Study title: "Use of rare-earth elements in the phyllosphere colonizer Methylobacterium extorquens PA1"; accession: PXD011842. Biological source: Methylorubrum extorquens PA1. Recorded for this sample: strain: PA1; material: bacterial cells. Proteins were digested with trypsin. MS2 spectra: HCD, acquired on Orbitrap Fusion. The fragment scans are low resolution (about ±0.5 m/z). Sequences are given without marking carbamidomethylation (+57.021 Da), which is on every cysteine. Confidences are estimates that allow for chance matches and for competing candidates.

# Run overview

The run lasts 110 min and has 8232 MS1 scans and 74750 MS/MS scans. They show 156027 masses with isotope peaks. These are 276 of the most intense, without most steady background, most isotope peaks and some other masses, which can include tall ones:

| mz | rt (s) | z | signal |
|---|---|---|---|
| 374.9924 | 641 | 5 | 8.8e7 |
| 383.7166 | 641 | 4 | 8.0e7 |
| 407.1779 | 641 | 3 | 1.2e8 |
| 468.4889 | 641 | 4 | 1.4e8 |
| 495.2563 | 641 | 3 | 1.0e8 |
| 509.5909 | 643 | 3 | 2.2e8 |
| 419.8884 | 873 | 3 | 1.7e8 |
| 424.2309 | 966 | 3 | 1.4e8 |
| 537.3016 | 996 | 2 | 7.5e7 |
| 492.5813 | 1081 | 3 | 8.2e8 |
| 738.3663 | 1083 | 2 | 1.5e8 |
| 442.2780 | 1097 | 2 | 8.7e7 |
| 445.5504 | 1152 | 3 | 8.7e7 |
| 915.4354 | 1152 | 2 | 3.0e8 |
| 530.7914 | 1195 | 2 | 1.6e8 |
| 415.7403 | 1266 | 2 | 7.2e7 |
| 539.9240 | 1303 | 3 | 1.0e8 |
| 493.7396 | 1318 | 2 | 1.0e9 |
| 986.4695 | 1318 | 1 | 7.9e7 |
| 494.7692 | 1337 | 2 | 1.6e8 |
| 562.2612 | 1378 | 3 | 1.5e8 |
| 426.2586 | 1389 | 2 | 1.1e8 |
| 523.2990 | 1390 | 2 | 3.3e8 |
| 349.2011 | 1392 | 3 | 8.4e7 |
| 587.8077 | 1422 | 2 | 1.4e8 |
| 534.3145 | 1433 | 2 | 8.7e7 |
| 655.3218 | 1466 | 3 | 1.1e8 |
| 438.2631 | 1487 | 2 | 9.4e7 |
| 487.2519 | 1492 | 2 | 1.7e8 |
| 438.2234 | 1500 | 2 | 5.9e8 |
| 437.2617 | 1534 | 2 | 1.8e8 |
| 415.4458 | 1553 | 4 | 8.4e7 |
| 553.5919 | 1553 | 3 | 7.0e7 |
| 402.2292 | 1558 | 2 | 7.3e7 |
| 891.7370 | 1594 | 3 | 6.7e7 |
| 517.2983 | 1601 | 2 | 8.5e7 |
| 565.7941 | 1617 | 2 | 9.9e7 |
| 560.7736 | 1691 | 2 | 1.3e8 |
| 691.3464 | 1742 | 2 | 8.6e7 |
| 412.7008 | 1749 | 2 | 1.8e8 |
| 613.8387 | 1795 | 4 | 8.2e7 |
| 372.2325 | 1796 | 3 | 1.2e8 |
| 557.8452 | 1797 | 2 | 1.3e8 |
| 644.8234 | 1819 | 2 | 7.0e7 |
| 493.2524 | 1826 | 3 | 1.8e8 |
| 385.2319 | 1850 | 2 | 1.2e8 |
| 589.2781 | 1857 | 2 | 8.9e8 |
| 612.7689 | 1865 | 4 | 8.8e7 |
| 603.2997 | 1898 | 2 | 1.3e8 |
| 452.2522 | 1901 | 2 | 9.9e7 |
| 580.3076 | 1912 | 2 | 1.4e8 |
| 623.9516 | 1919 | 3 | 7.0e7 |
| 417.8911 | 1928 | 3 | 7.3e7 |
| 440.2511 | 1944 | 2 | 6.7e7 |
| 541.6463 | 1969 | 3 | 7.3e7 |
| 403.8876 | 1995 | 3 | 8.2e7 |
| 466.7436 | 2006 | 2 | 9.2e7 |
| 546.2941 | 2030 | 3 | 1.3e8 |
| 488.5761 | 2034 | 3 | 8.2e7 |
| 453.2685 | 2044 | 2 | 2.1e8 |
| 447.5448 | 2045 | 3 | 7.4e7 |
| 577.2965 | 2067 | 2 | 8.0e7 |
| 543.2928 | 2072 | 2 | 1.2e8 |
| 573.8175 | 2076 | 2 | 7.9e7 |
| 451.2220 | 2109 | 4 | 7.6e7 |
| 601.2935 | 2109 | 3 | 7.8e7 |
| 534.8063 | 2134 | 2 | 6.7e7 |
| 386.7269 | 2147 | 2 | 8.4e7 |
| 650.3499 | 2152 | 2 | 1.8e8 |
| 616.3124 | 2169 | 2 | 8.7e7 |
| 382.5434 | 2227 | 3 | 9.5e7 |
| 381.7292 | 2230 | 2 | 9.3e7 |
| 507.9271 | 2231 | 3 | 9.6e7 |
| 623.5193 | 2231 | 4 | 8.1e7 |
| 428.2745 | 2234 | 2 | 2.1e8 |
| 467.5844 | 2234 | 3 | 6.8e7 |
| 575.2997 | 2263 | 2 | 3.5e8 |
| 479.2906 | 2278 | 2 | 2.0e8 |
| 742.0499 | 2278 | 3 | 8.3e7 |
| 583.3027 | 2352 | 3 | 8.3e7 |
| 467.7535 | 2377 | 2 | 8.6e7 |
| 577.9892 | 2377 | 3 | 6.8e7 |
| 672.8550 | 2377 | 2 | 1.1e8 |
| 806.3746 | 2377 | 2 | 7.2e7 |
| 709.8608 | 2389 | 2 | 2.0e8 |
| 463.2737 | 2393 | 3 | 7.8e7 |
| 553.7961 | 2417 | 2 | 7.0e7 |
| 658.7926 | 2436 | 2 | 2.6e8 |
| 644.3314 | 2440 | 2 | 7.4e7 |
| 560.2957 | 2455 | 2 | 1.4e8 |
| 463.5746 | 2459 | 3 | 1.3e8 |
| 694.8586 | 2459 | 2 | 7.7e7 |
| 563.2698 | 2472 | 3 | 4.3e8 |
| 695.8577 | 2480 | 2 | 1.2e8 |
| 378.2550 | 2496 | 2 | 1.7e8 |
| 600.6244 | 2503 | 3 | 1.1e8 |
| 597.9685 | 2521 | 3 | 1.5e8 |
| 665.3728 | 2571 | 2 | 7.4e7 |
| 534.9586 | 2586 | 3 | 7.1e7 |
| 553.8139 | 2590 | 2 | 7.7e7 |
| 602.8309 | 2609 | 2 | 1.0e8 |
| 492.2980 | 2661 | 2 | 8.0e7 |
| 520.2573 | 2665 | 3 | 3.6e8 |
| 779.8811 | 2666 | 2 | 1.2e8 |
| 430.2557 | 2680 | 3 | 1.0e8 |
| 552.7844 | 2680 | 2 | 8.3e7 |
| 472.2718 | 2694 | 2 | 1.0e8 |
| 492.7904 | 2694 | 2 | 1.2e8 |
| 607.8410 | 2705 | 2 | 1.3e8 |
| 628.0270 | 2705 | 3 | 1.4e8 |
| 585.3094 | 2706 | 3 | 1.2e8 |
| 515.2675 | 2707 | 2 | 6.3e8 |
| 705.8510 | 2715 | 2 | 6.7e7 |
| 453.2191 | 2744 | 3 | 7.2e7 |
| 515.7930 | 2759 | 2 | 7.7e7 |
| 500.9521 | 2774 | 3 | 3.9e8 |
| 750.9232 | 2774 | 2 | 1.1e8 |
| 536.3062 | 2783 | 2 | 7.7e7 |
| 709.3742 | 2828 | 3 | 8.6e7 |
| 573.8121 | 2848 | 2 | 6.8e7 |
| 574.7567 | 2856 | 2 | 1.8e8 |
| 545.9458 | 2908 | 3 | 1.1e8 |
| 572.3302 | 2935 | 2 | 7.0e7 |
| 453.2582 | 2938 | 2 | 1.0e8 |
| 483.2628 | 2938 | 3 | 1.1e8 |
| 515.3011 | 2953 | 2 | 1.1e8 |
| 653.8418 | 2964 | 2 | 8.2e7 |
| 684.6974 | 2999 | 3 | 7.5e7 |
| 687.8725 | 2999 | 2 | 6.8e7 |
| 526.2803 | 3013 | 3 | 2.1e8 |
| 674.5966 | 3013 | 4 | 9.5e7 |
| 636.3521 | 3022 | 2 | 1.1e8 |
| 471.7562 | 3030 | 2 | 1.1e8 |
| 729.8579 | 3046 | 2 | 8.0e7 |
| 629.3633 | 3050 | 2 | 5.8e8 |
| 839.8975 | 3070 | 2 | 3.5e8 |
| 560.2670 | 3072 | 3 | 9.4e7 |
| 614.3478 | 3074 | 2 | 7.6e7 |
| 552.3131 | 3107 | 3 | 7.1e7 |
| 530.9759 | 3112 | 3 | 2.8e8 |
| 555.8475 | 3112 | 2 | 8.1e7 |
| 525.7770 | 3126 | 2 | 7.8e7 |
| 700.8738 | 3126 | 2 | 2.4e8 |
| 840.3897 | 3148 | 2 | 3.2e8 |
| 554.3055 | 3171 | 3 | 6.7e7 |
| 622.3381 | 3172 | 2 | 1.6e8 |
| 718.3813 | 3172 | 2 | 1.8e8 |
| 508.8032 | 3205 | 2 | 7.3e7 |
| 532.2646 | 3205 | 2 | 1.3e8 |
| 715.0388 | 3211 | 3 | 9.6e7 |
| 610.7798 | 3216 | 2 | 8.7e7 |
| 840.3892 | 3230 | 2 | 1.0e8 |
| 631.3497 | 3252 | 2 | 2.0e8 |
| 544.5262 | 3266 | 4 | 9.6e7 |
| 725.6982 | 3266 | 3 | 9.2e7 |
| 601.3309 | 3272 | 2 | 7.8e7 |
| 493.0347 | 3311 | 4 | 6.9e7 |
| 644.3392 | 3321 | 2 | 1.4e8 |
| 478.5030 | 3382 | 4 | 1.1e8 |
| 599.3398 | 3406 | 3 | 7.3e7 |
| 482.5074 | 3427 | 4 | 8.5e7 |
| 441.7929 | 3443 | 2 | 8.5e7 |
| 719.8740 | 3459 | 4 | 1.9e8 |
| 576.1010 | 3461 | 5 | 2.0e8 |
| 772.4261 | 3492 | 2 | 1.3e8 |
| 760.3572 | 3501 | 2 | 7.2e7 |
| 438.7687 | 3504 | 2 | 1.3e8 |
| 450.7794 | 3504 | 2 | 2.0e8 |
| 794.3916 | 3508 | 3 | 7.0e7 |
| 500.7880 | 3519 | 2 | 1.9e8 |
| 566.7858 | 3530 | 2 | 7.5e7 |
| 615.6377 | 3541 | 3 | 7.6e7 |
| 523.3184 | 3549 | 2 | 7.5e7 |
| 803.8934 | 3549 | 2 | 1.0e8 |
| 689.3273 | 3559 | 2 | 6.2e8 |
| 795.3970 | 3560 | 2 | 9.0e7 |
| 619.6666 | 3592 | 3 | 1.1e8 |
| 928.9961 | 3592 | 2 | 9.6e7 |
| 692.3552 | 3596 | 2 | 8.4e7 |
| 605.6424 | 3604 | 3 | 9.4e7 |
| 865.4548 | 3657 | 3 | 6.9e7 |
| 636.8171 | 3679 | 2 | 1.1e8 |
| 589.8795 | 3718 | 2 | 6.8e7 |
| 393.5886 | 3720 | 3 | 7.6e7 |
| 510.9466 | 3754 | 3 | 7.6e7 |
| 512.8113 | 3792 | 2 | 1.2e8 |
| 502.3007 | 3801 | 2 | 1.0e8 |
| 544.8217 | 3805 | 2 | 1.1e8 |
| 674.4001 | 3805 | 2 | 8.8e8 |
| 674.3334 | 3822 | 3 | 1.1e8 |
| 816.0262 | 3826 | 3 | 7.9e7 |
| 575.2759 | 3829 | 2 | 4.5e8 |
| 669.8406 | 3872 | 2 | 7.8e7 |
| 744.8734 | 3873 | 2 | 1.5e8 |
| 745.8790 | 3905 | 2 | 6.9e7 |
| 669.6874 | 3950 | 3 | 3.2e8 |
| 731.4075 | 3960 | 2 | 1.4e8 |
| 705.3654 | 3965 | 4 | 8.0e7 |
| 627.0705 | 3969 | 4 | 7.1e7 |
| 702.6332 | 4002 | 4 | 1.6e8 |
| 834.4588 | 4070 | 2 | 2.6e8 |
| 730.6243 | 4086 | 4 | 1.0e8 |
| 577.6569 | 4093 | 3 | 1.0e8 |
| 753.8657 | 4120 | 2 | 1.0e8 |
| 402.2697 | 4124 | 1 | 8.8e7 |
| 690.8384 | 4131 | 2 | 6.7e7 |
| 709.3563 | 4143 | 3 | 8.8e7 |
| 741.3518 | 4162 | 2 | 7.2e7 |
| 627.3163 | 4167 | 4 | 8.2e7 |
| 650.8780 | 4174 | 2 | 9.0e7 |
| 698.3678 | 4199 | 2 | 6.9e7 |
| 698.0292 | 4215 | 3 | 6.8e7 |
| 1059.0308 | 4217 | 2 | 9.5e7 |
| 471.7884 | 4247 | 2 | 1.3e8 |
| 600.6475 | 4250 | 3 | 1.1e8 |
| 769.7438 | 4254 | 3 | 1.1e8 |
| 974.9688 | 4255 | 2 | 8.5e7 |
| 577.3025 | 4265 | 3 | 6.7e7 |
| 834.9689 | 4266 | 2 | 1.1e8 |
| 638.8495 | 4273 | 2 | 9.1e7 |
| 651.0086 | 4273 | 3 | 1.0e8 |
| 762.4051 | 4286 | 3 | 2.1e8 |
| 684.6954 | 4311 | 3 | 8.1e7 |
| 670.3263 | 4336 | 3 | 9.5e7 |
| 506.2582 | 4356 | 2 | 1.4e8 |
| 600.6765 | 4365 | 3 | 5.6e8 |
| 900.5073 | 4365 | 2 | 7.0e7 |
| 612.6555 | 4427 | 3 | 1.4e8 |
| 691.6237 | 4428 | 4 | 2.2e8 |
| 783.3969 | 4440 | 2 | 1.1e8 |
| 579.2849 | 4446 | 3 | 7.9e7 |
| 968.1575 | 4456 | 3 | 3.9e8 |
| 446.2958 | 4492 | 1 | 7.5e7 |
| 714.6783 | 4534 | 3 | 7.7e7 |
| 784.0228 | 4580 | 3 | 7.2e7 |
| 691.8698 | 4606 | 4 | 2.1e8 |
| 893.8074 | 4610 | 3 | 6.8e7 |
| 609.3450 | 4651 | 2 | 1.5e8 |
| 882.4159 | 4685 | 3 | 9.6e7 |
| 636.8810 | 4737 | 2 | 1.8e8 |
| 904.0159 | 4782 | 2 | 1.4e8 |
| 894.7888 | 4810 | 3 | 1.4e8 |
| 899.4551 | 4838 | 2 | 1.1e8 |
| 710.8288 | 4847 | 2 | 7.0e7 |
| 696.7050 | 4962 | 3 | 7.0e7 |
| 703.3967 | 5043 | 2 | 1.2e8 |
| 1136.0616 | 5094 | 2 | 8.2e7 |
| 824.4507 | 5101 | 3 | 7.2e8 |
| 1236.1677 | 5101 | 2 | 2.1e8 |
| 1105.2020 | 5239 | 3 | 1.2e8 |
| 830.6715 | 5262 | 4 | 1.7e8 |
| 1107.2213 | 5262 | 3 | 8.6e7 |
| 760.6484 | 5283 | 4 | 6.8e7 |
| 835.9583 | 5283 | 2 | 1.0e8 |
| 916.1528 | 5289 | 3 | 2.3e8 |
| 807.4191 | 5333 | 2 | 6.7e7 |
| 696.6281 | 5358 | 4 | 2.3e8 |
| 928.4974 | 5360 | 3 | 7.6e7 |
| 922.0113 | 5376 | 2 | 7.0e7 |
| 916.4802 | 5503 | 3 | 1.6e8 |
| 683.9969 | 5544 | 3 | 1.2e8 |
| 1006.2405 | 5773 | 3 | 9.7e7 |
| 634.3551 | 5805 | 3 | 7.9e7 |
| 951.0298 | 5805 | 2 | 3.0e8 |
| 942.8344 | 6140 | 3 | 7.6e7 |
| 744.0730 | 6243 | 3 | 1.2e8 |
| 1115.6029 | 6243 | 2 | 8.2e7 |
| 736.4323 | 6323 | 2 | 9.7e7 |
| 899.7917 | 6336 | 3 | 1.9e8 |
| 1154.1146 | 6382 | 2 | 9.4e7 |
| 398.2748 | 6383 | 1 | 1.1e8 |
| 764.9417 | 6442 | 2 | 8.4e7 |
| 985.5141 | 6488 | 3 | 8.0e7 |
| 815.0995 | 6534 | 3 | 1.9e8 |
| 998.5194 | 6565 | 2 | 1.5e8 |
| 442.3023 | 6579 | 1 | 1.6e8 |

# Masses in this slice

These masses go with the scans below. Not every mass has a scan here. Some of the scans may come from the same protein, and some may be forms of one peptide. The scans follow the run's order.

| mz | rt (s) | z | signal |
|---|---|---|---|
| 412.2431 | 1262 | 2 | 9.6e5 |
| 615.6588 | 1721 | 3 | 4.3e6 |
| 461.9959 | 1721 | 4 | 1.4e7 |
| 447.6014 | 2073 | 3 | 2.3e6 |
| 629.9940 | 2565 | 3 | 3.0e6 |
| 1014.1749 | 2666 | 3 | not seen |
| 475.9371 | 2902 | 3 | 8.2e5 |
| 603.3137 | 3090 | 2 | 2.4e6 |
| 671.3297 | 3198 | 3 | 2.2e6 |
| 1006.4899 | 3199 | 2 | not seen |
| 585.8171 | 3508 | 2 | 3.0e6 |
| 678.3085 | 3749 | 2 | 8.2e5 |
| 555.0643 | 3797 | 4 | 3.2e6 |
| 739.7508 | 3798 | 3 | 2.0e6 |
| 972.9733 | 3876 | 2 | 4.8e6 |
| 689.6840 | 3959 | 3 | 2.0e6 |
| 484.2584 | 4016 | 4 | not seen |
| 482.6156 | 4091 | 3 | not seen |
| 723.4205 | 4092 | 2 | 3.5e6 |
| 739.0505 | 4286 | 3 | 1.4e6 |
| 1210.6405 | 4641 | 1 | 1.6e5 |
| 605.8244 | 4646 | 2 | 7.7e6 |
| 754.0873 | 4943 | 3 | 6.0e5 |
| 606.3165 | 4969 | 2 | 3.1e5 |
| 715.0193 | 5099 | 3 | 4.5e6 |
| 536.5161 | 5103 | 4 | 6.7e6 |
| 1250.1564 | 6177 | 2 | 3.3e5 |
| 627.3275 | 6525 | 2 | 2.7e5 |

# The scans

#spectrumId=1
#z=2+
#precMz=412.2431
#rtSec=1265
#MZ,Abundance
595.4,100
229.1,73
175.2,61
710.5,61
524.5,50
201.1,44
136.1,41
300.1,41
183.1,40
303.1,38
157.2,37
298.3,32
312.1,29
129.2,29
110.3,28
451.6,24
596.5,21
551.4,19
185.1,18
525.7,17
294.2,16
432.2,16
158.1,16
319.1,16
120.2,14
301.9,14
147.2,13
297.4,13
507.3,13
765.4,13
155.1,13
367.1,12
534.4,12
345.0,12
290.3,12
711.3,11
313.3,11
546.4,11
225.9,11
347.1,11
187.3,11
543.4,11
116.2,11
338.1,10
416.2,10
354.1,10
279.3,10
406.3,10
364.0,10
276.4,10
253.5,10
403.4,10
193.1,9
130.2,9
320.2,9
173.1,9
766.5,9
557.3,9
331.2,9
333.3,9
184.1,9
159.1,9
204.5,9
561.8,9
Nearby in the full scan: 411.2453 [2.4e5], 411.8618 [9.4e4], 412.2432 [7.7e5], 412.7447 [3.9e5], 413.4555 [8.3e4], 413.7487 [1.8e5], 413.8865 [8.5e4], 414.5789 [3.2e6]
Marked peaks: 175.2 [y1]; 312.1 [y2]; 524.5 [y4]; 595.4 [y5]; 298.3 [y5++]; 710.5 [y6]; 229.1 [b2]; 300.1 [b3]; 157.2 [y1-H2O]; 294.2 [y2-H2O]; 201.1 [a2]; 403.4 [precursor-H2O++]; 110.3 [imm. H]; 525.7 [y4 isotope]; 596.5 [y5 isotope]; 711.3 [y6 isotope]
Hits:
1. LDALVHR [leaning]

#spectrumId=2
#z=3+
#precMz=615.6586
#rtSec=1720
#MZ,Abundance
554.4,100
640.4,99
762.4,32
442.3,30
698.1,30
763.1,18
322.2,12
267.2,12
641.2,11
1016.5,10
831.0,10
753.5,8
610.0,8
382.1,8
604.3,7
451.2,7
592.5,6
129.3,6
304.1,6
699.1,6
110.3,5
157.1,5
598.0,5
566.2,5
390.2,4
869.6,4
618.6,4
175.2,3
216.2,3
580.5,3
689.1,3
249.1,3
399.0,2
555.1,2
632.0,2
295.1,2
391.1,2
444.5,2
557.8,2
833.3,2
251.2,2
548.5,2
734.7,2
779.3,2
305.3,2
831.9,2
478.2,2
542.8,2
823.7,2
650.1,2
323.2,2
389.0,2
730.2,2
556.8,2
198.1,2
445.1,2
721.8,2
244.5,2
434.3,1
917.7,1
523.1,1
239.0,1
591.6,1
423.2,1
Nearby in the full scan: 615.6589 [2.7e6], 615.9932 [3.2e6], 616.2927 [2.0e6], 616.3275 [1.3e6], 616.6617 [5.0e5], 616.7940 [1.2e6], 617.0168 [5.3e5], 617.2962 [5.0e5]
Marked peaks: 175.2 [y1]; 399.0 [y7++]; 442.3 [y8++]; 640.4 [y12++]; 698.1 [y13++]; 762.4 [y14++]; 831.0 [y15++]; 554.4 [y15+++]; 322.2 [b3]; 451.2 [b4]; 566.2 [b5]; 833.3 [b8]; 753.5 [y14-H2O++]; 304.1 [b3-H2O]
Hits:
1. ALHEDPAVESPVRPATR [confident]

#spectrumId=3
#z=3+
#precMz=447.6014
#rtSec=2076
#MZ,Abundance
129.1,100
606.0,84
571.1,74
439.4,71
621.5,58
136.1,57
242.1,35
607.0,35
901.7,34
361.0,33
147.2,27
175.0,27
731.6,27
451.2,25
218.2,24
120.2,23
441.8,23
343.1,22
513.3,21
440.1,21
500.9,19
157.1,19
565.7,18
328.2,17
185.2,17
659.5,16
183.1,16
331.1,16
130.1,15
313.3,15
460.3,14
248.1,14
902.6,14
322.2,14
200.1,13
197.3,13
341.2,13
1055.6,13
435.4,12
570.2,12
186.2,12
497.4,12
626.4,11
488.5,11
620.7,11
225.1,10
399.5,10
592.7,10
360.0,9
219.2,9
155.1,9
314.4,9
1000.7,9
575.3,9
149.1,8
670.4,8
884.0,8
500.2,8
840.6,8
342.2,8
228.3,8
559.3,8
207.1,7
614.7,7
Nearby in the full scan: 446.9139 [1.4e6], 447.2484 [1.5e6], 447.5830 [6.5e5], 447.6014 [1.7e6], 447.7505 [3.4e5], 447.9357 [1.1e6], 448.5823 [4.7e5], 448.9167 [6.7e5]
Marked peaks: 147.2 [y1]; 218.2 [y2]; 659.5 [y7]; 901.7 [y10]; 451.2 [y10++]; 1000.7 [y11]; 500.9 [y11++]; 621.5 [y14++]; 157.1 [b2]; 228.3 [b3]; 497.4 [b6]; 399.5 [b9++]; 840.6 [a10]; 129.1 [a2 or y1-H2O]; 441.8 [precursor-H2O+++]; 902.6 [y10 isotope]
Hits:
1. VGALVGGKDAAALAK [confident]

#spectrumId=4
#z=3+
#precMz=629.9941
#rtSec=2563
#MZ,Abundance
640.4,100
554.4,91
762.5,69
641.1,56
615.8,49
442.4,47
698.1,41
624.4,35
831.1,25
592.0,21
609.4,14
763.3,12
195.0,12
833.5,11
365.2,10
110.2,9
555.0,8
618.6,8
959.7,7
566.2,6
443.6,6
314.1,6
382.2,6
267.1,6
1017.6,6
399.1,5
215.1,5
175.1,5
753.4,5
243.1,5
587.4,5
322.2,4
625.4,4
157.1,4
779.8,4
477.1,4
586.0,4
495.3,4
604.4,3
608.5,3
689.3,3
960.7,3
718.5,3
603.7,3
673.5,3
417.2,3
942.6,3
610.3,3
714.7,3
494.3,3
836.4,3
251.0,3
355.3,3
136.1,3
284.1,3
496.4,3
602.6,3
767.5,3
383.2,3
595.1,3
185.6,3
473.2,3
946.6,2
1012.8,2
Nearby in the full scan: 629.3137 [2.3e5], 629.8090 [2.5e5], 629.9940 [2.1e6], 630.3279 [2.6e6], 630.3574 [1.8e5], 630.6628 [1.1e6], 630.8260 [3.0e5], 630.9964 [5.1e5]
Against scan 2, this peptide measures about 43.01 Da heavier. Recurring here: scan 2's y1, y8++, y12++, y13++, y14++, y15++ and y15+++. Shifted by that mass: that scan's b3 to 365.2, b5 to 609.4.
Marked peaks: 175.1 [y1]; 442.4 [y8++]; 592.0 [y11++]; 640.4 [y12++]; 698.1 [y13++]; 762.5 [y14++]; 831.1 [y15++]; 554.4 [y15+++]; 365.2 [b3]; 609.4 [b5]; 157.1 [y1-H2O]; 624.4 [precursor-H2O+++]; 110.2 [imm. H]; 610.3 [b5 isotope]
Hits:
1. (+43.01)-ALHEDPAVESPVRPATR [tentative]

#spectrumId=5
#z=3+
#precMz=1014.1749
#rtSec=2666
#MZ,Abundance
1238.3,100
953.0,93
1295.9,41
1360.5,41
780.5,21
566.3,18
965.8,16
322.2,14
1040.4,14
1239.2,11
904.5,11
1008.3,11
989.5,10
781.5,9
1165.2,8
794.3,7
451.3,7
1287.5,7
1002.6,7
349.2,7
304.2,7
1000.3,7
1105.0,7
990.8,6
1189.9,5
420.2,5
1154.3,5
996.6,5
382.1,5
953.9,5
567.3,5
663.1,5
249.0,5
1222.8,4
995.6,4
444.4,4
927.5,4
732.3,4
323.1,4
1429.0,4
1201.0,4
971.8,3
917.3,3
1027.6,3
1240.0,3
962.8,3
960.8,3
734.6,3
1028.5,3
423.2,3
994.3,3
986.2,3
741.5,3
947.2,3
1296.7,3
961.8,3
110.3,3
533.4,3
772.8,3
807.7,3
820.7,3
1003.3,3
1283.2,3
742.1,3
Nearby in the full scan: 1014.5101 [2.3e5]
Compared with scan 2, this peptide measures about 1195.55 Da heavier. Shared peaks include scan 2's b3, b4 and b5. Shifted by that mass, divided by the ion's charge: scan 2's y7++ to 996.6 (y20++ here), y8++ to 1040.4 (y21++ here), y12++ to 1238.3 (y25++ here), y13++ to 1295.9 (y26++ here), y14++ to 1360.5 (y27++ here).
Marked peaks: 349.2 [y4]; 420.2 [y5]; 820.7 [y17++]; 996.6 [y20++]; 1040.4 [y21++]; 1154.3 [y23++]; 1238.3 [y25++]; 1295.9 [y26++]; 1360.5 [y27++]; 1429.0 [y28++]; 953.0 [y28+++]; 322.2 [b3]; 451.3 [b4]; 566.3 [b5]; 965.8 [b28+++]; 989.5 [b29+++]; 304.2 [b3-H2O]; 1008.3 [precursor-H2O+++]; 567.3 [b5 isotope]
Hits:
1. ALHEDPAVESPVRPATRNPQLVGEGASDAG [fairly confident]

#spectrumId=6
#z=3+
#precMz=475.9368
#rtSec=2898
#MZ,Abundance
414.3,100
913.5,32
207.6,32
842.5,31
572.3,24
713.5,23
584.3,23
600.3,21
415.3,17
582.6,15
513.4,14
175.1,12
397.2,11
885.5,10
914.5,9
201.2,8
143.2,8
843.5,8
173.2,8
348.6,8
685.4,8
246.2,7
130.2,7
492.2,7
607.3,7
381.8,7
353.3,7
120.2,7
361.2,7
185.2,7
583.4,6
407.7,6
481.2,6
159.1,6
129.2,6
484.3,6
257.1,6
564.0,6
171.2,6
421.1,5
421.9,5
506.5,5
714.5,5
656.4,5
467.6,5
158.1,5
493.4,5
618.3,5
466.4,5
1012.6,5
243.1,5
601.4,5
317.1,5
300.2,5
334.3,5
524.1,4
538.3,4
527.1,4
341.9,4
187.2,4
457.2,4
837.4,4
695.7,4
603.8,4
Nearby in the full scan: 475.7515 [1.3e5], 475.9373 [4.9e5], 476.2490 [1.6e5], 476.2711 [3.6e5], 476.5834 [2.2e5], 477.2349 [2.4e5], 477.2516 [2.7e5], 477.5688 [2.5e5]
Marked peaks: 175.1 [y1]; 246.2 [y2]; 414.3 [y4]; 207.6 [y4++]; 584.3 [y6]; 600.3 [b5]; 842.5 [b7]; 1012.6 [b9]; 300.2 [y3-NH3]; 397.2 [y4-NH3]; 572.3 [a5]; 885.5 [a8]; 513.4 [y5 or b4]; 713.5 [y7 or b6]; 913.5 [y9 or b8]; 159.1 [imm. W]; 415.3 [y4 isotope]; 601.4 [b5 isotope]; 843.5 [b7 isotope]
Hits:
1. VRAWSLEAVPAAR [confident]

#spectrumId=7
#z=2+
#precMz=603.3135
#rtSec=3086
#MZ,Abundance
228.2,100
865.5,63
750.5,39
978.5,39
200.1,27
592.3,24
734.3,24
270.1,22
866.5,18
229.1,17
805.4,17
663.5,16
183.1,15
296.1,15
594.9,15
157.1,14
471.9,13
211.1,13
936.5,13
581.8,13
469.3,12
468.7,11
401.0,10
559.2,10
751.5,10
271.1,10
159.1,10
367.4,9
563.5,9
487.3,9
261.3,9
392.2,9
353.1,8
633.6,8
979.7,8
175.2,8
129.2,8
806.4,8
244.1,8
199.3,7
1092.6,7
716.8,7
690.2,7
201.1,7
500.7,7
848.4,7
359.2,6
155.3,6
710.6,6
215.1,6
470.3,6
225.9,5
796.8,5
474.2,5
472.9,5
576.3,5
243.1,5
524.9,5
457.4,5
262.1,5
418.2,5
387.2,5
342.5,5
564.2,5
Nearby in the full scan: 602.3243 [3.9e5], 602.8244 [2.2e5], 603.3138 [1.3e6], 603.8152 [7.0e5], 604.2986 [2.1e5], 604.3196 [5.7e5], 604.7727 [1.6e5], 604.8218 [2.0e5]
Marked peaks: 261.3 [y2]; 392.2 [y3]; 592.3 [y5]; 663.5 [y6]; 750.5 [y7]; 865.5 [y8]; 978.5 [y9]; 1092.6 [y10]; 228.2 [b2]; 129.2 [y1-H2O]; 243.1 [y2-H2O]; 244.1 [y2-NH3]; 487.3 [y4-H2O]; 848.4 [y8-NH3]; 211.1 [b2-NH3]; 200.1 [a2]; 751.5 [y7 isotope]; 866.5 [y8 isotope]; 979.7 [y9 isotope]
Hits:
1. INIDSASLMNK [confident]

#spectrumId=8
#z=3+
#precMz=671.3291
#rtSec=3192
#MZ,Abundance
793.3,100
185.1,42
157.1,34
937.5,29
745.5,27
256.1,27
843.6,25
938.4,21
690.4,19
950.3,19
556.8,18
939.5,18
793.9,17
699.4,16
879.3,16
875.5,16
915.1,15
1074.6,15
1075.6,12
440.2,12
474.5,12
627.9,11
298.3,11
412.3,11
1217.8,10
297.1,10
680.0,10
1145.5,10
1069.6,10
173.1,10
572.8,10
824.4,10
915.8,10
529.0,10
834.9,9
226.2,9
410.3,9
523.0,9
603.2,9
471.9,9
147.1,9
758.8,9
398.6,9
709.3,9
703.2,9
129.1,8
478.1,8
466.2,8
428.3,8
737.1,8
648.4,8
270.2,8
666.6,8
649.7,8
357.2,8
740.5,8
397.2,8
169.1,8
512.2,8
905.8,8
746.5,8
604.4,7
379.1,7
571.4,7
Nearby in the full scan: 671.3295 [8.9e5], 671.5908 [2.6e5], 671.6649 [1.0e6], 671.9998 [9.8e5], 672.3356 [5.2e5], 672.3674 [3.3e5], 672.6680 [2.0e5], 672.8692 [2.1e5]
Marked peaks: 147.1 [y1]; 466.2 [y4]; 937.5 [y8]; 1074.6 [y9]; 1145.5 [y10]; 793.3 [y15++]; 843.6 [y16++]; 879.3 [y17++]; 950.3 [y19++]; 185.1 [b2]; 256.1 [b3]; 428.3 [b5]; 129.1 [y1-H2O]; 410.3 [b5-H2O]; 157.1 [a2]
Hits:
1. IAAATPAEAAAHPTWSMGMK [confident]

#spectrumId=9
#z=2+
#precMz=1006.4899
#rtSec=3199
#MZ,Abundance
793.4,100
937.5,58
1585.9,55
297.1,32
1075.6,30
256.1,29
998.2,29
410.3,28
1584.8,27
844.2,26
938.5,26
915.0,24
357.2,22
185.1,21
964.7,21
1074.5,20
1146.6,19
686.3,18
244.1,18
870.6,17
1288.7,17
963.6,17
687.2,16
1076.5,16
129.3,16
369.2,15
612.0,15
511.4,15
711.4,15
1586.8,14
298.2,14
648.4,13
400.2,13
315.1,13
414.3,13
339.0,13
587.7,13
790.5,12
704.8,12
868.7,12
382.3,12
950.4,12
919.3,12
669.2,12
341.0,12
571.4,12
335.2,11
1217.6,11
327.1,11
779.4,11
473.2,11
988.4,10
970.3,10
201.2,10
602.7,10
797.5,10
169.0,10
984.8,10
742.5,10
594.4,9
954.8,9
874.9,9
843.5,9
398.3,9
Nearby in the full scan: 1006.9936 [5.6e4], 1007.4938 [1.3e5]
Same neutral mass as scan 8, in a different charge state and at about the same time. Recurring here: that scan's b2, b3, y8, y9, y15++ and y16++.
Marked peaks: 335.2 [y3]; 937.5 [y8]; 1074.5 [y9]; 1584.8 [y15]; 793.4 [y15++]; 843.5 [y16++]; 185.1 [b2]; 256.1 [b3]; 1075.6 [b12]; 410.3 [b5-H2O]; 400.2 [a5]; 1076.5 [b12 isotope]
Hits:
1. IAAATPAEAAAHPTWSMGMK [fairly confident]

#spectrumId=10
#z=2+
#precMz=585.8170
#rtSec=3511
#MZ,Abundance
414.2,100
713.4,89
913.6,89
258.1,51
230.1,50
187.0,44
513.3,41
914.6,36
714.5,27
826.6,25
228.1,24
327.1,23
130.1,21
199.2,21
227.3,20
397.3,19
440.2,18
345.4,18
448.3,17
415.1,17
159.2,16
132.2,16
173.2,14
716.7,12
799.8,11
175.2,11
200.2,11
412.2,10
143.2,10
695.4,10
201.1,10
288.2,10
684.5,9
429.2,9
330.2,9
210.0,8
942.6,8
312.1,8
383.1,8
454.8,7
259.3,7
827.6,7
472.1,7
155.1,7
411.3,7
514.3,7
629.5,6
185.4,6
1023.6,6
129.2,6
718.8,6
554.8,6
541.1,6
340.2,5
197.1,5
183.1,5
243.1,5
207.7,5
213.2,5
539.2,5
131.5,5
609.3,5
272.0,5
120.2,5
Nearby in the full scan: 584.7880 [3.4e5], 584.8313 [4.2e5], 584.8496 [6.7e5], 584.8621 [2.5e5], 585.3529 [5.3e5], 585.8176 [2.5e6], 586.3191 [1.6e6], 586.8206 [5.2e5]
Compared with scan 6, the neutral mass is about 255.17 Da lighter. The peaks in common include scan 6's y1 and y4. Moved by the same mass: that scan's b5 to 345.4 (b3 here).
Marked peaks: 175.2 [y1]; 414.2 [y4]; 513.3 [y5]; 713.4 [y7]; 826.6 [y8]; 913.6 [y9]; 258.1 [b2]; 345.4 [b3]; 228.1 [y2-H2O]; 397.3 [y4-NH3]; 695.4 [y7-H2O]; 448.3 [y9-H2O++]; 327.1 [b3-H2O]; 440.2 [b4-H2O]; 230.1 [a2]; 159.2 [imm. W]; 415.1 [y4 isotope]; 514.3 [y5 isotope]; 714.5 [y7 isotope]; 827.6 [y8 isotope]; 914.6 [y9 isotope]
Hits:
1. AWSLEAVPAAR [confident]

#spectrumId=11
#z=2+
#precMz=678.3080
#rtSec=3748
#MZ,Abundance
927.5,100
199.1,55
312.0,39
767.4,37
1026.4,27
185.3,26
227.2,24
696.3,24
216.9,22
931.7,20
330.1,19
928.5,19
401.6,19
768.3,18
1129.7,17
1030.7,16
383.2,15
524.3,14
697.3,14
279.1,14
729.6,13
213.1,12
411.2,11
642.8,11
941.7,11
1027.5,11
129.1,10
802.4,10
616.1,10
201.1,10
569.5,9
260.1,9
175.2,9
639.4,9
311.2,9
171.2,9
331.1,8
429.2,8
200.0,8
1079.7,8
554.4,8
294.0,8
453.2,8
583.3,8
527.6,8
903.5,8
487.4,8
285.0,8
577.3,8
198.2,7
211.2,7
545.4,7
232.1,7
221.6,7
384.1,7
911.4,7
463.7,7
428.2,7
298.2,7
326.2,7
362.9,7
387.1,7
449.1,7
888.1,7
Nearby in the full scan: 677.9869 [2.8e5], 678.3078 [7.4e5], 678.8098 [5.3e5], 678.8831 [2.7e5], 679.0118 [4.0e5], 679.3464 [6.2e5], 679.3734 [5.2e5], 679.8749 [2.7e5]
Marked peaks: 175.2 [y1]; 453.2 [y3]; 524.3 [y4]; 639.4 [y5]; 696.3 [y6]; 767.4 [y7]; 927.5 [y8]; 1026.4 [y9]; 216.9 [b2]; 330.1 [b3]; 429.2 [b4]; 903.5 [b9]; 199.1 [b2-H2O]; 312.0 [b3-H2O]; 411.2 [b4-H2O]; 697.3 [y6 isotope]; 768.3 [y7 isotope]; 928.5 [y8 isotope]; 1027.5 [y9 isotope]
Hits:
1. ESLVCAGDAFMR [confident]

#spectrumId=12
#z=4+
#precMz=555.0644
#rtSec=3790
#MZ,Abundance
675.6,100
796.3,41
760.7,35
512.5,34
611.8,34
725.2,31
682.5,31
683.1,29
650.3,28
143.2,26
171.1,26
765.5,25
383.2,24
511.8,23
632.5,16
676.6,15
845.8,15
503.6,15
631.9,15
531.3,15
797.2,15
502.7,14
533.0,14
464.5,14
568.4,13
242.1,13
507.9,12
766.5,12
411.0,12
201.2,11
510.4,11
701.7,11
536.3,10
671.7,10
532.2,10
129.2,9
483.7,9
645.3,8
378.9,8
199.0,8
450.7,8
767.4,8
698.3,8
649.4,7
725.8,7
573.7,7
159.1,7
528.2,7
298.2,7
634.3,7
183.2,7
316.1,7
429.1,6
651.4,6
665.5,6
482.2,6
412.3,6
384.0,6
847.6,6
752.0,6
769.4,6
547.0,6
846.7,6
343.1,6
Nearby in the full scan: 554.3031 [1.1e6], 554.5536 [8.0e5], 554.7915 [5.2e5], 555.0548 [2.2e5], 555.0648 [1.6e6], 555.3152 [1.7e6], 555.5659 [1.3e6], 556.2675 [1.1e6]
Marked peaks: 765.5 [y7]; 631.9 [y13++]; 675.6 [y14++]; 725.2 [y15++]; 760.7 [y16++]; 796.3 [y17++]; 531.3 [y17+++]; 845.8 [y18++]; 201.2 [b2]; 316.1 [b3]; 429.1 [b4]; 528.2 [b5]; 698.3 [b7]; 769.4 [b8]; 650.3 [y6-H2O]; 183.2 [b2-H2O]; 298.2 [b3-H2O]; 766.5 [y7 isotope]
Hits:
1. EADIVVAAVSGAAGLKPTHAALR [confident]

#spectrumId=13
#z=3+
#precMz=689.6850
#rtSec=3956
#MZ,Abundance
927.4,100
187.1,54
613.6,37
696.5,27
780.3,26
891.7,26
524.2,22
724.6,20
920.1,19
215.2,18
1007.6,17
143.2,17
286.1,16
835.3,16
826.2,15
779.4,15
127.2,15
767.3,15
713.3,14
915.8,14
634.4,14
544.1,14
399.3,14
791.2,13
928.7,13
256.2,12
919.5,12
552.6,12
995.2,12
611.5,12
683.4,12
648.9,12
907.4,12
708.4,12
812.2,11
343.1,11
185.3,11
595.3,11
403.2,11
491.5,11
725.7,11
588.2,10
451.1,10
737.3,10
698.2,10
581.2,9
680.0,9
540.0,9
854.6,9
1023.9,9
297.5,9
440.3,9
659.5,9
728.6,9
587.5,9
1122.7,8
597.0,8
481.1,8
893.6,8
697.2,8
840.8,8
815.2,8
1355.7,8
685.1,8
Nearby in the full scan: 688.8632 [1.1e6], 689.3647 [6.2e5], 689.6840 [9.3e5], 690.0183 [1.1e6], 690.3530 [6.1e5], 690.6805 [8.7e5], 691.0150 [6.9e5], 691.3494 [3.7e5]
Compared with scan 11, this peptide measures about 711.43 Da heavier. Shared peaks include that scan's y4, y6, y7 and y8. Moved by the same mass: that scan's b2 to 928.7 (b9 here).
Marked peaks: 524.2 [y4]; 696.5 [y6]; 767.3 [y7]; 927.4 [y8]; 613.6 [y11++]; 1355.7 [y12]; 835.3 [y15++]; 891.7 [y16++]; 215.2 [b2]; 286.1 [b3]; 399.3 [b4]; 928.7 [b9]; 187.1 [a2]
Hits:
1. TIALANKESLVCAGDAFMR [confident]

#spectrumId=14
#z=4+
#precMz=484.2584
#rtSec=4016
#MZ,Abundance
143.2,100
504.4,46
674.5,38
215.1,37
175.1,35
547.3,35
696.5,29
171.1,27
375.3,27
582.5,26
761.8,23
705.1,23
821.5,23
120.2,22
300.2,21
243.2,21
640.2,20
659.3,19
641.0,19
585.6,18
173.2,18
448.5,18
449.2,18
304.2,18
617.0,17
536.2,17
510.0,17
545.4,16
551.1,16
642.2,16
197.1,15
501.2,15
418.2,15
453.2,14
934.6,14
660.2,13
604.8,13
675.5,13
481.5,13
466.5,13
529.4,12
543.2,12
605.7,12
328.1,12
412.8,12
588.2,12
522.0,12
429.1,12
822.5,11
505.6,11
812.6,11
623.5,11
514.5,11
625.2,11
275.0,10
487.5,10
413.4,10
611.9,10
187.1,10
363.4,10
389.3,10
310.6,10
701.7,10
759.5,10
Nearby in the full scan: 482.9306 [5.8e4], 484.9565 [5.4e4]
Marked peaks: 175.1 [y1]; 304.2 [y2]; 375.3 [y3]; 504.4 [y4]; 674.5 [y6]; 821.5 [y7]; 934.6 [y8]; 604.8 [y10++]; 705.1 [y12++]; 761.8 [y13++]; 171.1 [b2]; 300.2 [b3]; 413.4 [b4]; 501.2 [b9++]; 659.3 [b12++]; 143.2 [a2]; 120.2 [imm. F]; 505.6 [y4 isotope]; 675.5 [y6 isotope]; 822.5 [y7 isotope]
Hits:
1. GLELIEAHHLFGIEAER [confident]

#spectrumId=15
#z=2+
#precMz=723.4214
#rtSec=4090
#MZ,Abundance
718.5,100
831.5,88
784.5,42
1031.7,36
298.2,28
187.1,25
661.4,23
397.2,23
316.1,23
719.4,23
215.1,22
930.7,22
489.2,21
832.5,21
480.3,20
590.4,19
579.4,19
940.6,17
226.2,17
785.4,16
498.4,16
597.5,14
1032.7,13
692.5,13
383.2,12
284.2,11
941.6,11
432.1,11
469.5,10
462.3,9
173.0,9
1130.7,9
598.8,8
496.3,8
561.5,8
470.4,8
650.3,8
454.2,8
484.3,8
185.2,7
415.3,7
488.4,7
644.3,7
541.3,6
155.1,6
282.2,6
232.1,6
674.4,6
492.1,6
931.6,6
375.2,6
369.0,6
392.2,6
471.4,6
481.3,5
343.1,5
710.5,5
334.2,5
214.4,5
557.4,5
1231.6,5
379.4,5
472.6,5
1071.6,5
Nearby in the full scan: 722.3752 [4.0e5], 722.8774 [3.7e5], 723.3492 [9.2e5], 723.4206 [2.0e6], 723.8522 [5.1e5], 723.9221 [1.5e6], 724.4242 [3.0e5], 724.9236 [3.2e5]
Marked peaks: 232.1 [y2]; 432.1 [y4]; 489.2 [y5]; 590.4 [y6]; 661.4 [y7]; 718.5 [y8]; 831.5 [y9]; 930.7 [y10]; 1031.7 [y11]; 1130.7 [y12]; 1231.6 [y13]; 215.1 [b2]; 316.1 [b3]; 644.3 [y7-NH3]; 298.2 [b3-H2O]; 397.2 [b4-H2O]; 498.4 [b5-H2O]; 597.5 [b6-H2O]; 710.5 [b7-H2O]; 187.1 [a2]; 488.4 [a5]; 719.4 [y8 isotope]; 832.5 [y9 isotope]; 931.6 [y10 isotope]; 1032.7 [y11 isotope]
Hits:
1. TLTVTVLGATGSIGR [confident]

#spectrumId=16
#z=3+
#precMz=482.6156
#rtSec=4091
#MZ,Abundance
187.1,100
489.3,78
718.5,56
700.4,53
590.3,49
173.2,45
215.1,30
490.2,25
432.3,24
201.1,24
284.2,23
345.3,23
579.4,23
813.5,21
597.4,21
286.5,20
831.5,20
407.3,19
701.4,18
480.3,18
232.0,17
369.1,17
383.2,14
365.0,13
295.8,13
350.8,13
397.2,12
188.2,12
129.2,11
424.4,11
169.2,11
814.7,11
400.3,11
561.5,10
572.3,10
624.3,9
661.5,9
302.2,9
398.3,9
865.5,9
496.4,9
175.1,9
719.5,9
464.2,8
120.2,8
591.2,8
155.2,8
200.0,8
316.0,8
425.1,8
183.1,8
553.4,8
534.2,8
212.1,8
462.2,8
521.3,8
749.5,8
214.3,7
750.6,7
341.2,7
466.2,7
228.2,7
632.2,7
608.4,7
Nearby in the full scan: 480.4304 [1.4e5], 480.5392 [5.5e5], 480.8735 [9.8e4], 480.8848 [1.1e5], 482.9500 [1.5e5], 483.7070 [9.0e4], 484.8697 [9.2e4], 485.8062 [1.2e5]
Same neutral mass as scan 15, in a different charge state and at about the same time. Shared peaks include scan 15's b2, y2, y4, y5, y6, y8 and y9.
Marked peaks: 175.1 [y1]; 232.0 [y2]; 345.3 [y3]; 173.2 [y3++]; 432.3 [y4]; 489.3 [y5]; 590.3 [y6]; 295.8 [y6++]; 718.5 [y8]; 831.5 [y9]; 215.1 [b2]; 365.0 [b7++]; 813.5 [y9-H2O]; 397.2 [b4-H2O]; 597.4 [b6-H2O]; 187.1 [a2]; 490.2 [y5 isotope]; 591.2 [y6 isotope]; 719.5 [y8 isotope]; 814.7 [y9-H2O isotope]
Hits:
1. TLTVTVLGATGSIGR [confident]

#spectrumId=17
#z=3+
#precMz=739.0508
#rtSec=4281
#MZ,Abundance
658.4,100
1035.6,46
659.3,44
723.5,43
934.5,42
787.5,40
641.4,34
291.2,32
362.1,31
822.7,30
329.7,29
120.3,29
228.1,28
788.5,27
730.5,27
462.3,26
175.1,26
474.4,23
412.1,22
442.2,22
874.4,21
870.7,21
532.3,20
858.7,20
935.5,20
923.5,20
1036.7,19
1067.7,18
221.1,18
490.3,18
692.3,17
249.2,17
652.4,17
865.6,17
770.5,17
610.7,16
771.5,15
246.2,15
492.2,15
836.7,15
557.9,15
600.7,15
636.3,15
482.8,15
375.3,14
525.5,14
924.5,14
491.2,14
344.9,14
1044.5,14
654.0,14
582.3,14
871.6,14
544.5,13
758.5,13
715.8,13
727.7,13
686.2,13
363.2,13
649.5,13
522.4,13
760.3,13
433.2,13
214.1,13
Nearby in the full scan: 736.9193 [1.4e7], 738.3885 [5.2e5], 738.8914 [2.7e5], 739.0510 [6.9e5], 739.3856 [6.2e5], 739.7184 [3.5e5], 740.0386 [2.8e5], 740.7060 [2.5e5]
Marked peaks: 175.1 [y1]; 246.2 [y2]; 375.3 [y3]; 490.3 [y4]; 658.4 [y6]; 329.7 [y6++]; 787.5 [y7]; 934.5 [y8]; 1035.6 [y9]; 214.1 [b2]; 652.4 [b6]; 723.5 [b7]; 362.1 [b7++]; 822.7 [b8]; 412.1 [b8++]; 923.5 [b9]; 462.3 [b9++]; 1067.7 [b11]; 641.4 [b13++]; 522.4 [b5-NH3]; 525.5 [b11-H2O++]; 770.5 [b15-H2O++ or y7-NH3]; 120.3 [imm. F]; 659.3 [y6 isotope]; 924.5 [b9 isotope]; 935.5 [y8 isotope]; 1036.7 [y9 isotope]
Hits:
1. GRPLDLAVTGSLTFEPADEAR [confident]

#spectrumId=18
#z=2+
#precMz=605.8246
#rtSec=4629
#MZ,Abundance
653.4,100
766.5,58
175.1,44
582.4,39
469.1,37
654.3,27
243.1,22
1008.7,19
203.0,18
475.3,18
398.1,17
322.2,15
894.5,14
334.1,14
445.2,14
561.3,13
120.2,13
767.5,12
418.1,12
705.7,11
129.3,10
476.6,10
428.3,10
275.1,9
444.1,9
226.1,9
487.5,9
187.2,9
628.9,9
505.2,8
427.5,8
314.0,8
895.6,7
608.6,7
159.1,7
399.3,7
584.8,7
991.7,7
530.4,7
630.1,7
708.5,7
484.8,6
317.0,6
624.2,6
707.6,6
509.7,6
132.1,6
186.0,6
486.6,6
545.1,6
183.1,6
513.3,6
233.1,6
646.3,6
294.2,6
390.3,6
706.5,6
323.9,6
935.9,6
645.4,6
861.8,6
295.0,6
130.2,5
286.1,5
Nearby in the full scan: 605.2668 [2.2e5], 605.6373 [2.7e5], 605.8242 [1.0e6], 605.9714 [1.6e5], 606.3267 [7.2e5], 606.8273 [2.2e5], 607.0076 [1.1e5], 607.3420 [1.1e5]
Marked peaks: 322.2 [y2]; 469.1 [y3]; 582.4 [y4]; 653.4 [y5]; 766.5 [y6]; 894.5 [y7]; 1008.7 [y8]; 203.0 [b2]; 317.0 [b3]; 445.2 [b4]; 186.0 [b2-NH3]; 428.3 [b4-NH3]; 530.4 [a5]; 175.1 [y1 or a2]; 120.2 [imm. F]; 654.3 [y5 isotope]; 767.5 [y6 isotope]; 895.6 [y7 isotope]
Hits:
1. MANQIALFFR [confident]

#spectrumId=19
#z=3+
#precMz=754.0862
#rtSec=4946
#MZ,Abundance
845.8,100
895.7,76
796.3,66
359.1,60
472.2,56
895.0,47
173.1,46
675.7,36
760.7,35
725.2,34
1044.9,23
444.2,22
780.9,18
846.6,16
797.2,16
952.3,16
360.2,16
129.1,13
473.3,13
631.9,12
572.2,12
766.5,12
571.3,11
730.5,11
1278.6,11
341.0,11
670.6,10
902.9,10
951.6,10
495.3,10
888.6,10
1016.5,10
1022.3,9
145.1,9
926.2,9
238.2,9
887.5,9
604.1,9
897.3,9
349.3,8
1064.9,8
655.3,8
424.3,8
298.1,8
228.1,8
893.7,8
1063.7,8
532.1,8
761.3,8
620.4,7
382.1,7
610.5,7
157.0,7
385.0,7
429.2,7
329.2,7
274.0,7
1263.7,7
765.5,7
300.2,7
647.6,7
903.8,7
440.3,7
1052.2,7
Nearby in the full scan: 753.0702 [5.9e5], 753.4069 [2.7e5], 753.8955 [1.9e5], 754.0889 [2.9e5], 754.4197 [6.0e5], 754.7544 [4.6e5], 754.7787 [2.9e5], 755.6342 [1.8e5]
Relative to scan 12, this peptide measures about 43.01 Da heavier. Recurring here: scan 12's y7, y13++, y14++, y15++, y16++, y17++ and y18++. Moved by the same mass: that scan's b4 to 472.2, b5 to 571.3.
Marked peaks: 765.5 [y7]; 893.7 [y8]; 1063.7 [y10]; 631.9 [y13++]; 675.7 [y14++]; 725.2 [y15++]; 760.7 [y16++]; 796.3 [y17++]; 845.8 [y18++]; 895.0 [y19++]; 1044.9 [y22++]; 173.1 [b1]; 472.2 [b4]; 571.3 [b5]; 157.0 [y1-H2O]; 444.2 [a4]; 359.1 [b3 or y3]; 951.6 [y20++ or b20++]; 473.3 [b4 isotope]
Hits:
1. (+43.01)-EADIVVAAVSGAAGLKPTHAALR [fairly confident]

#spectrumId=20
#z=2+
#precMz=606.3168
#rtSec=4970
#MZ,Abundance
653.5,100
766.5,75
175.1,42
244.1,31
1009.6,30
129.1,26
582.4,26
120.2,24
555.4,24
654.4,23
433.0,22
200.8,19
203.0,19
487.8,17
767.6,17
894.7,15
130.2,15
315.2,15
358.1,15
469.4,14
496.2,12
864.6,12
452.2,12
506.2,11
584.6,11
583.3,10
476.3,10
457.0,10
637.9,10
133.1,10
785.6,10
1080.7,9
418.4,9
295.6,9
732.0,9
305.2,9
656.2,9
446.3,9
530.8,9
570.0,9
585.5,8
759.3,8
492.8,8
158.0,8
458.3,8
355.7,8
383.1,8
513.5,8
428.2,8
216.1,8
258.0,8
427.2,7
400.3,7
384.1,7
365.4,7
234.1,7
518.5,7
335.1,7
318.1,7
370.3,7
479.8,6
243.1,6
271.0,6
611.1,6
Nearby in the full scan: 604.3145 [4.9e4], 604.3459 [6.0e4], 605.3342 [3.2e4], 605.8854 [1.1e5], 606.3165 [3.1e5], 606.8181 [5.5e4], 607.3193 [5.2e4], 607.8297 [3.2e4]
Relative to scan 18, this peptide measures about 0.98 Da heavier. Recurring here: that scan's y3, y4, y5, y6 and y7.
Marked peaks: 469.4 [y3]; 582.4 [y4]; 653.5 [y5]; 766.5 [y6]; 894.7 [y7]; 1009.6 [y8]; 1080.7 [y9]; 318.1 [b3]; 446.3 [b4]; 305.2 [y2-NH3]; 428.2 [b4-H2O]; 175.1 [a2 or y1]; 120.2 [imm. F]; 583.3 [y4 isotope]; 654.4 [y5 isotope]; 767.6 [y6 isotope]
Hits:
1. MAN(+0.98)QIALFFR [confident]

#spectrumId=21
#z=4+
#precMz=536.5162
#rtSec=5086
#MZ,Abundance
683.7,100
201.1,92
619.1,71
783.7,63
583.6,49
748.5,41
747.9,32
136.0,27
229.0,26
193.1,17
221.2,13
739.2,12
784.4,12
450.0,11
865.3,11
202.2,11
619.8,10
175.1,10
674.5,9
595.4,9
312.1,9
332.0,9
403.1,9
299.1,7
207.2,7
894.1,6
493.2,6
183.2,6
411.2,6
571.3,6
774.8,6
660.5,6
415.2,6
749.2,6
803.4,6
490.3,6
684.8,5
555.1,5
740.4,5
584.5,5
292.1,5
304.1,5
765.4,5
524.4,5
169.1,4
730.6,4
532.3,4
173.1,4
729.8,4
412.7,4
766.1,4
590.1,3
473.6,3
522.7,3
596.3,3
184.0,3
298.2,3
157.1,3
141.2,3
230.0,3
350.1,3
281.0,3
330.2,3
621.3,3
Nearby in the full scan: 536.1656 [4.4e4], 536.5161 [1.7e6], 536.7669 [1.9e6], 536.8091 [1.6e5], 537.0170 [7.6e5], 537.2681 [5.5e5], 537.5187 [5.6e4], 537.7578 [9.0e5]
Marked peaks: 175.1 [y1]; 312.1 [y2]; 411.2 [y3]; 524.4 [y4]; 595.4 [y5]; 583.6 [y10++]; 619.1 [y11++]; 683.7 [y12++]; 747.9 [y13++]; 783.7 [y14++]; 865.3 [y15++]; 229.0 [b2]; 415.2 [b4]; 674.5 [y12-H2O++]; 201.1 [a2]; 330.2 [a3]; 136.0 [imm. Y]; 596.3 [y5 isotope]
Hits:
1. DLEGYAEEAGERLDALVHR [confident]

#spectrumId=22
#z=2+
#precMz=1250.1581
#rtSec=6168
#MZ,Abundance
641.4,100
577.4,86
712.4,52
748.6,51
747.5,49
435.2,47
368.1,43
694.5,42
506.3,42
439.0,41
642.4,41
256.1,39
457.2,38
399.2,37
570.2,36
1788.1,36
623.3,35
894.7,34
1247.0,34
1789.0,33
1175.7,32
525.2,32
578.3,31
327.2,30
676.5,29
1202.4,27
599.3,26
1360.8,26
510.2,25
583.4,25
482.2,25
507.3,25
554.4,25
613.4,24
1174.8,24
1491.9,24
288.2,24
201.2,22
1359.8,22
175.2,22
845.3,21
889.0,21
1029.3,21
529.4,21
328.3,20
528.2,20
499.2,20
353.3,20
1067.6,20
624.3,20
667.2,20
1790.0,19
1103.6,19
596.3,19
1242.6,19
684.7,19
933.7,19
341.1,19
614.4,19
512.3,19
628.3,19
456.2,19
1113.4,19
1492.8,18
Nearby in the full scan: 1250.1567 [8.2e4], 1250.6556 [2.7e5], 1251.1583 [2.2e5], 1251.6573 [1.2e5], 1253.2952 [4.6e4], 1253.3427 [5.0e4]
Marked peaks: 175.2 [y1]; 288.2 [y2]; 435.2 [y3]; 506.3 [y4]; 577.4 [y5]; 676.5 [y6]; 747.5 [y7]; 1103.6 [y10]; 1174.8 [y11]; 1359.8 [y13]; 1788.1 [y17]; 894.7 [y17++]; 256.1 [b3]; 327.2 [b4]; 456.2 [b5]; 570.2 [b7]; 641.4 [b8]; 712.4 [b9]; 623.3 [b8-H2O]; 694.5 [b9-H2O]; 613.4 [a8]; 578.3 [y5 isotope]; 642.4 [b8 isotope]; 1789.0 [y17 isotope]
Hits:
1. AALAEGGAAPTVMNAANEIAVAAFIR [confident]

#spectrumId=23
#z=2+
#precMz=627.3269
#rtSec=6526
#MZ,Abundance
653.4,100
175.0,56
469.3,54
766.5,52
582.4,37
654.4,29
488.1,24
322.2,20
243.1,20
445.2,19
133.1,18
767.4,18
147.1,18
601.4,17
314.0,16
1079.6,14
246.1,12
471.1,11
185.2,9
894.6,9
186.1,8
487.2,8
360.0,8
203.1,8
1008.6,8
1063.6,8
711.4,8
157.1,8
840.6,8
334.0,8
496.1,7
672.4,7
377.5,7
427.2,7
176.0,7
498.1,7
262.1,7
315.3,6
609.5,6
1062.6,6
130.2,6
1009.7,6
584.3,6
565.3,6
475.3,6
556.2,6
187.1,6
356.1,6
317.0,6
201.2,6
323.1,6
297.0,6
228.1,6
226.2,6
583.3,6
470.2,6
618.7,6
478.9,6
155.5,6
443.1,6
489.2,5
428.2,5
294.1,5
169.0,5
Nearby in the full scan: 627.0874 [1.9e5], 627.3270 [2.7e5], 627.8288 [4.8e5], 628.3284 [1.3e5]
Against scan 18, the neutral mass is about 43.00 Da heavier. The peaks in common include that scan's y2, y3, y4, y5, y6, y7 and y8. Shifted by that mass: scan 18's b2 to 246.1, b3 to 360.0, b4 to 488.1.
Marked peaks: 322.2 [y2]; 469.3 [y3]; 582.4 [y4]; 653.4 [y5]; 766.5 [y6]; 894.6 [y7]; 1008.6 [y8]; 1079.6 [y9]; 246.1 [b2]; 360.0 [b3]; 488.1 [b4]; 601.4 [b5]; 672.4 [b6]; 157.1 [y1-H2O]; 565.3 [y4-NH3]; 228.1 [b2-H2O]; 471.1 [b4-NH3]; 584.3 [b5-NH3]; 147.1 [a1]; 175.0 [b1 or y1]; 489.2 [b4 isotope]; 654.4 [y5 isotope]; 1009.7 [y8 isotope]
Hits:
1. (+43.01)-MANQIALFFR [tentative]

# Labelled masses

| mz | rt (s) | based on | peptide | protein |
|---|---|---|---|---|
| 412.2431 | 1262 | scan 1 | LDALVHR (uncertain) | Uncharacterized protein (B7KSG7), if the peptide is right |
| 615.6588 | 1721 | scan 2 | ALHEDPAVESPVRPATR | Uncharacterized protein (B7KSG7) |
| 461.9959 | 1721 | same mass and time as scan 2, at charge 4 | ALHEDPAVESPVRPATR | Uncharacterized protein (B7KSG7) |
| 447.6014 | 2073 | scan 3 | VGALVGGKDAAALAK | dxr |
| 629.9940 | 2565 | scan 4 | (+43.01)-ALHEDPAVESPVRPATR (uncertain) | Uncharacterized protein (B7KSG7), if the peptide is right |
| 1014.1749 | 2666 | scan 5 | ALHEDPAVESPVRPATRNPQLVGEGASDAG | Uncharacterized protein (B7KSG7) |
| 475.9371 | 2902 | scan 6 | VRAWSLEAVPAAR | dxr |
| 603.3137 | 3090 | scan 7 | INIDSASLMNK | dxr |
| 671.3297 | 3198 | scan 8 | IAAATPAEAAAHPTWSMGMK | dxr |
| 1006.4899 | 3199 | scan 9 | IAAATPAEAAAHPTWSMGMK | dxr |
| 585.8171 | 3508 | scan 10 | AWSLEAVPAAR | dxr |
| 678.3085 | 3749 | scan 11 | ESLVCAGDAFMR | dxr |
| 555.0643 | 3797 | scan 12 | EADIVVAAVSGAAGLKPTHAALR | dxr |
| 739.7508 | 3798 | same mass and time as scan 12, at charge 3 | EADIVVAAVSGAAGLKPTHAALR | dxr |
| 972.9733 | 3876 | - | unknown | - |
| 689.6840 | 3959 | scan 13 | TIALANKESLVCAGDAFMR | dxr |
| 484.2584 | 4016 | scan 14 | GLELIEAHHLFGIEAER | dxr |
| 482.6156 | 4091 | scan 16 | TLTVTVLGATGSIGR | dxr |
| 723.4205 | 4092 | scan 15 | TLTVTVLGATGSIGR | dxr |
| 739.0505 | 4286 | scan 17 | GRPLDLAVTGSLTFEPADEAR | dxr |
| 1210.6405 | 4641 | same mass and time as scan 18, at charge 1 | MANQIALFFR | Uncharacterized protein (B7KSG7) |
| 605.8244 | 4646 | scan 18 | MANQIALFFR | Uncharacterized protein (B7KSG7) |
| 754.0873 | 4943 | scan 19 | (+43.01)-EADIVVAAVSGAAGLKPTHAALR | dxr |
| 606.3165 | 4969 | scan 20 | MAN(+0.98)QIALFFR | Uncharacterized protein (B7KSG7) |
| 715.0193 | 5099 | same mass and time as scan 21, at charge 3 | DLEGYAEEAGERLDALVHR | Uncharacterized protein (B7KSG7) |
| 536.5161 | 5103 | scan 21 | DLEGYAEEAGERLDALVHR | Uncharacterized protein (B7KSG7) |
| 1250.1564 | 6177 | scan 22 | AALAEGGAAPTVMNAANEIAVAAFIR | dxr |
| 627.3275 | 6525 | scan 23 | (+43.01)-MANQIALFFR (uncertain) | Uncharacterized protein (B7KSG7), if the peptide is right |

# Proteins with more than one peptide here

- Scans 2, 5, 18, 20 and 21: 4 peptides of Uncharacterized protein (Mchl_4870, B7KSG7, Methylorubrum extorquens). These scans cover residues 13-22 and 48-96 of its 96 residues. Scans 1, 4 and 23 may belong here too.
- Scans 3, 6, 7, 8, 9, 10, 11, 12, 13, 14, 15, 16, 17, 19 and 22: 12 peptides of 1-deoxy-D-xylulose 5-phosphate reductoisomerase (dxr, A0A2N9ASX5, Methylorubrum extorquens). These scans cover residues 2-16, 31-45, 91-113, 117-135, 186-233, 283-303, 312-337 and 377-389 of its 392 residues.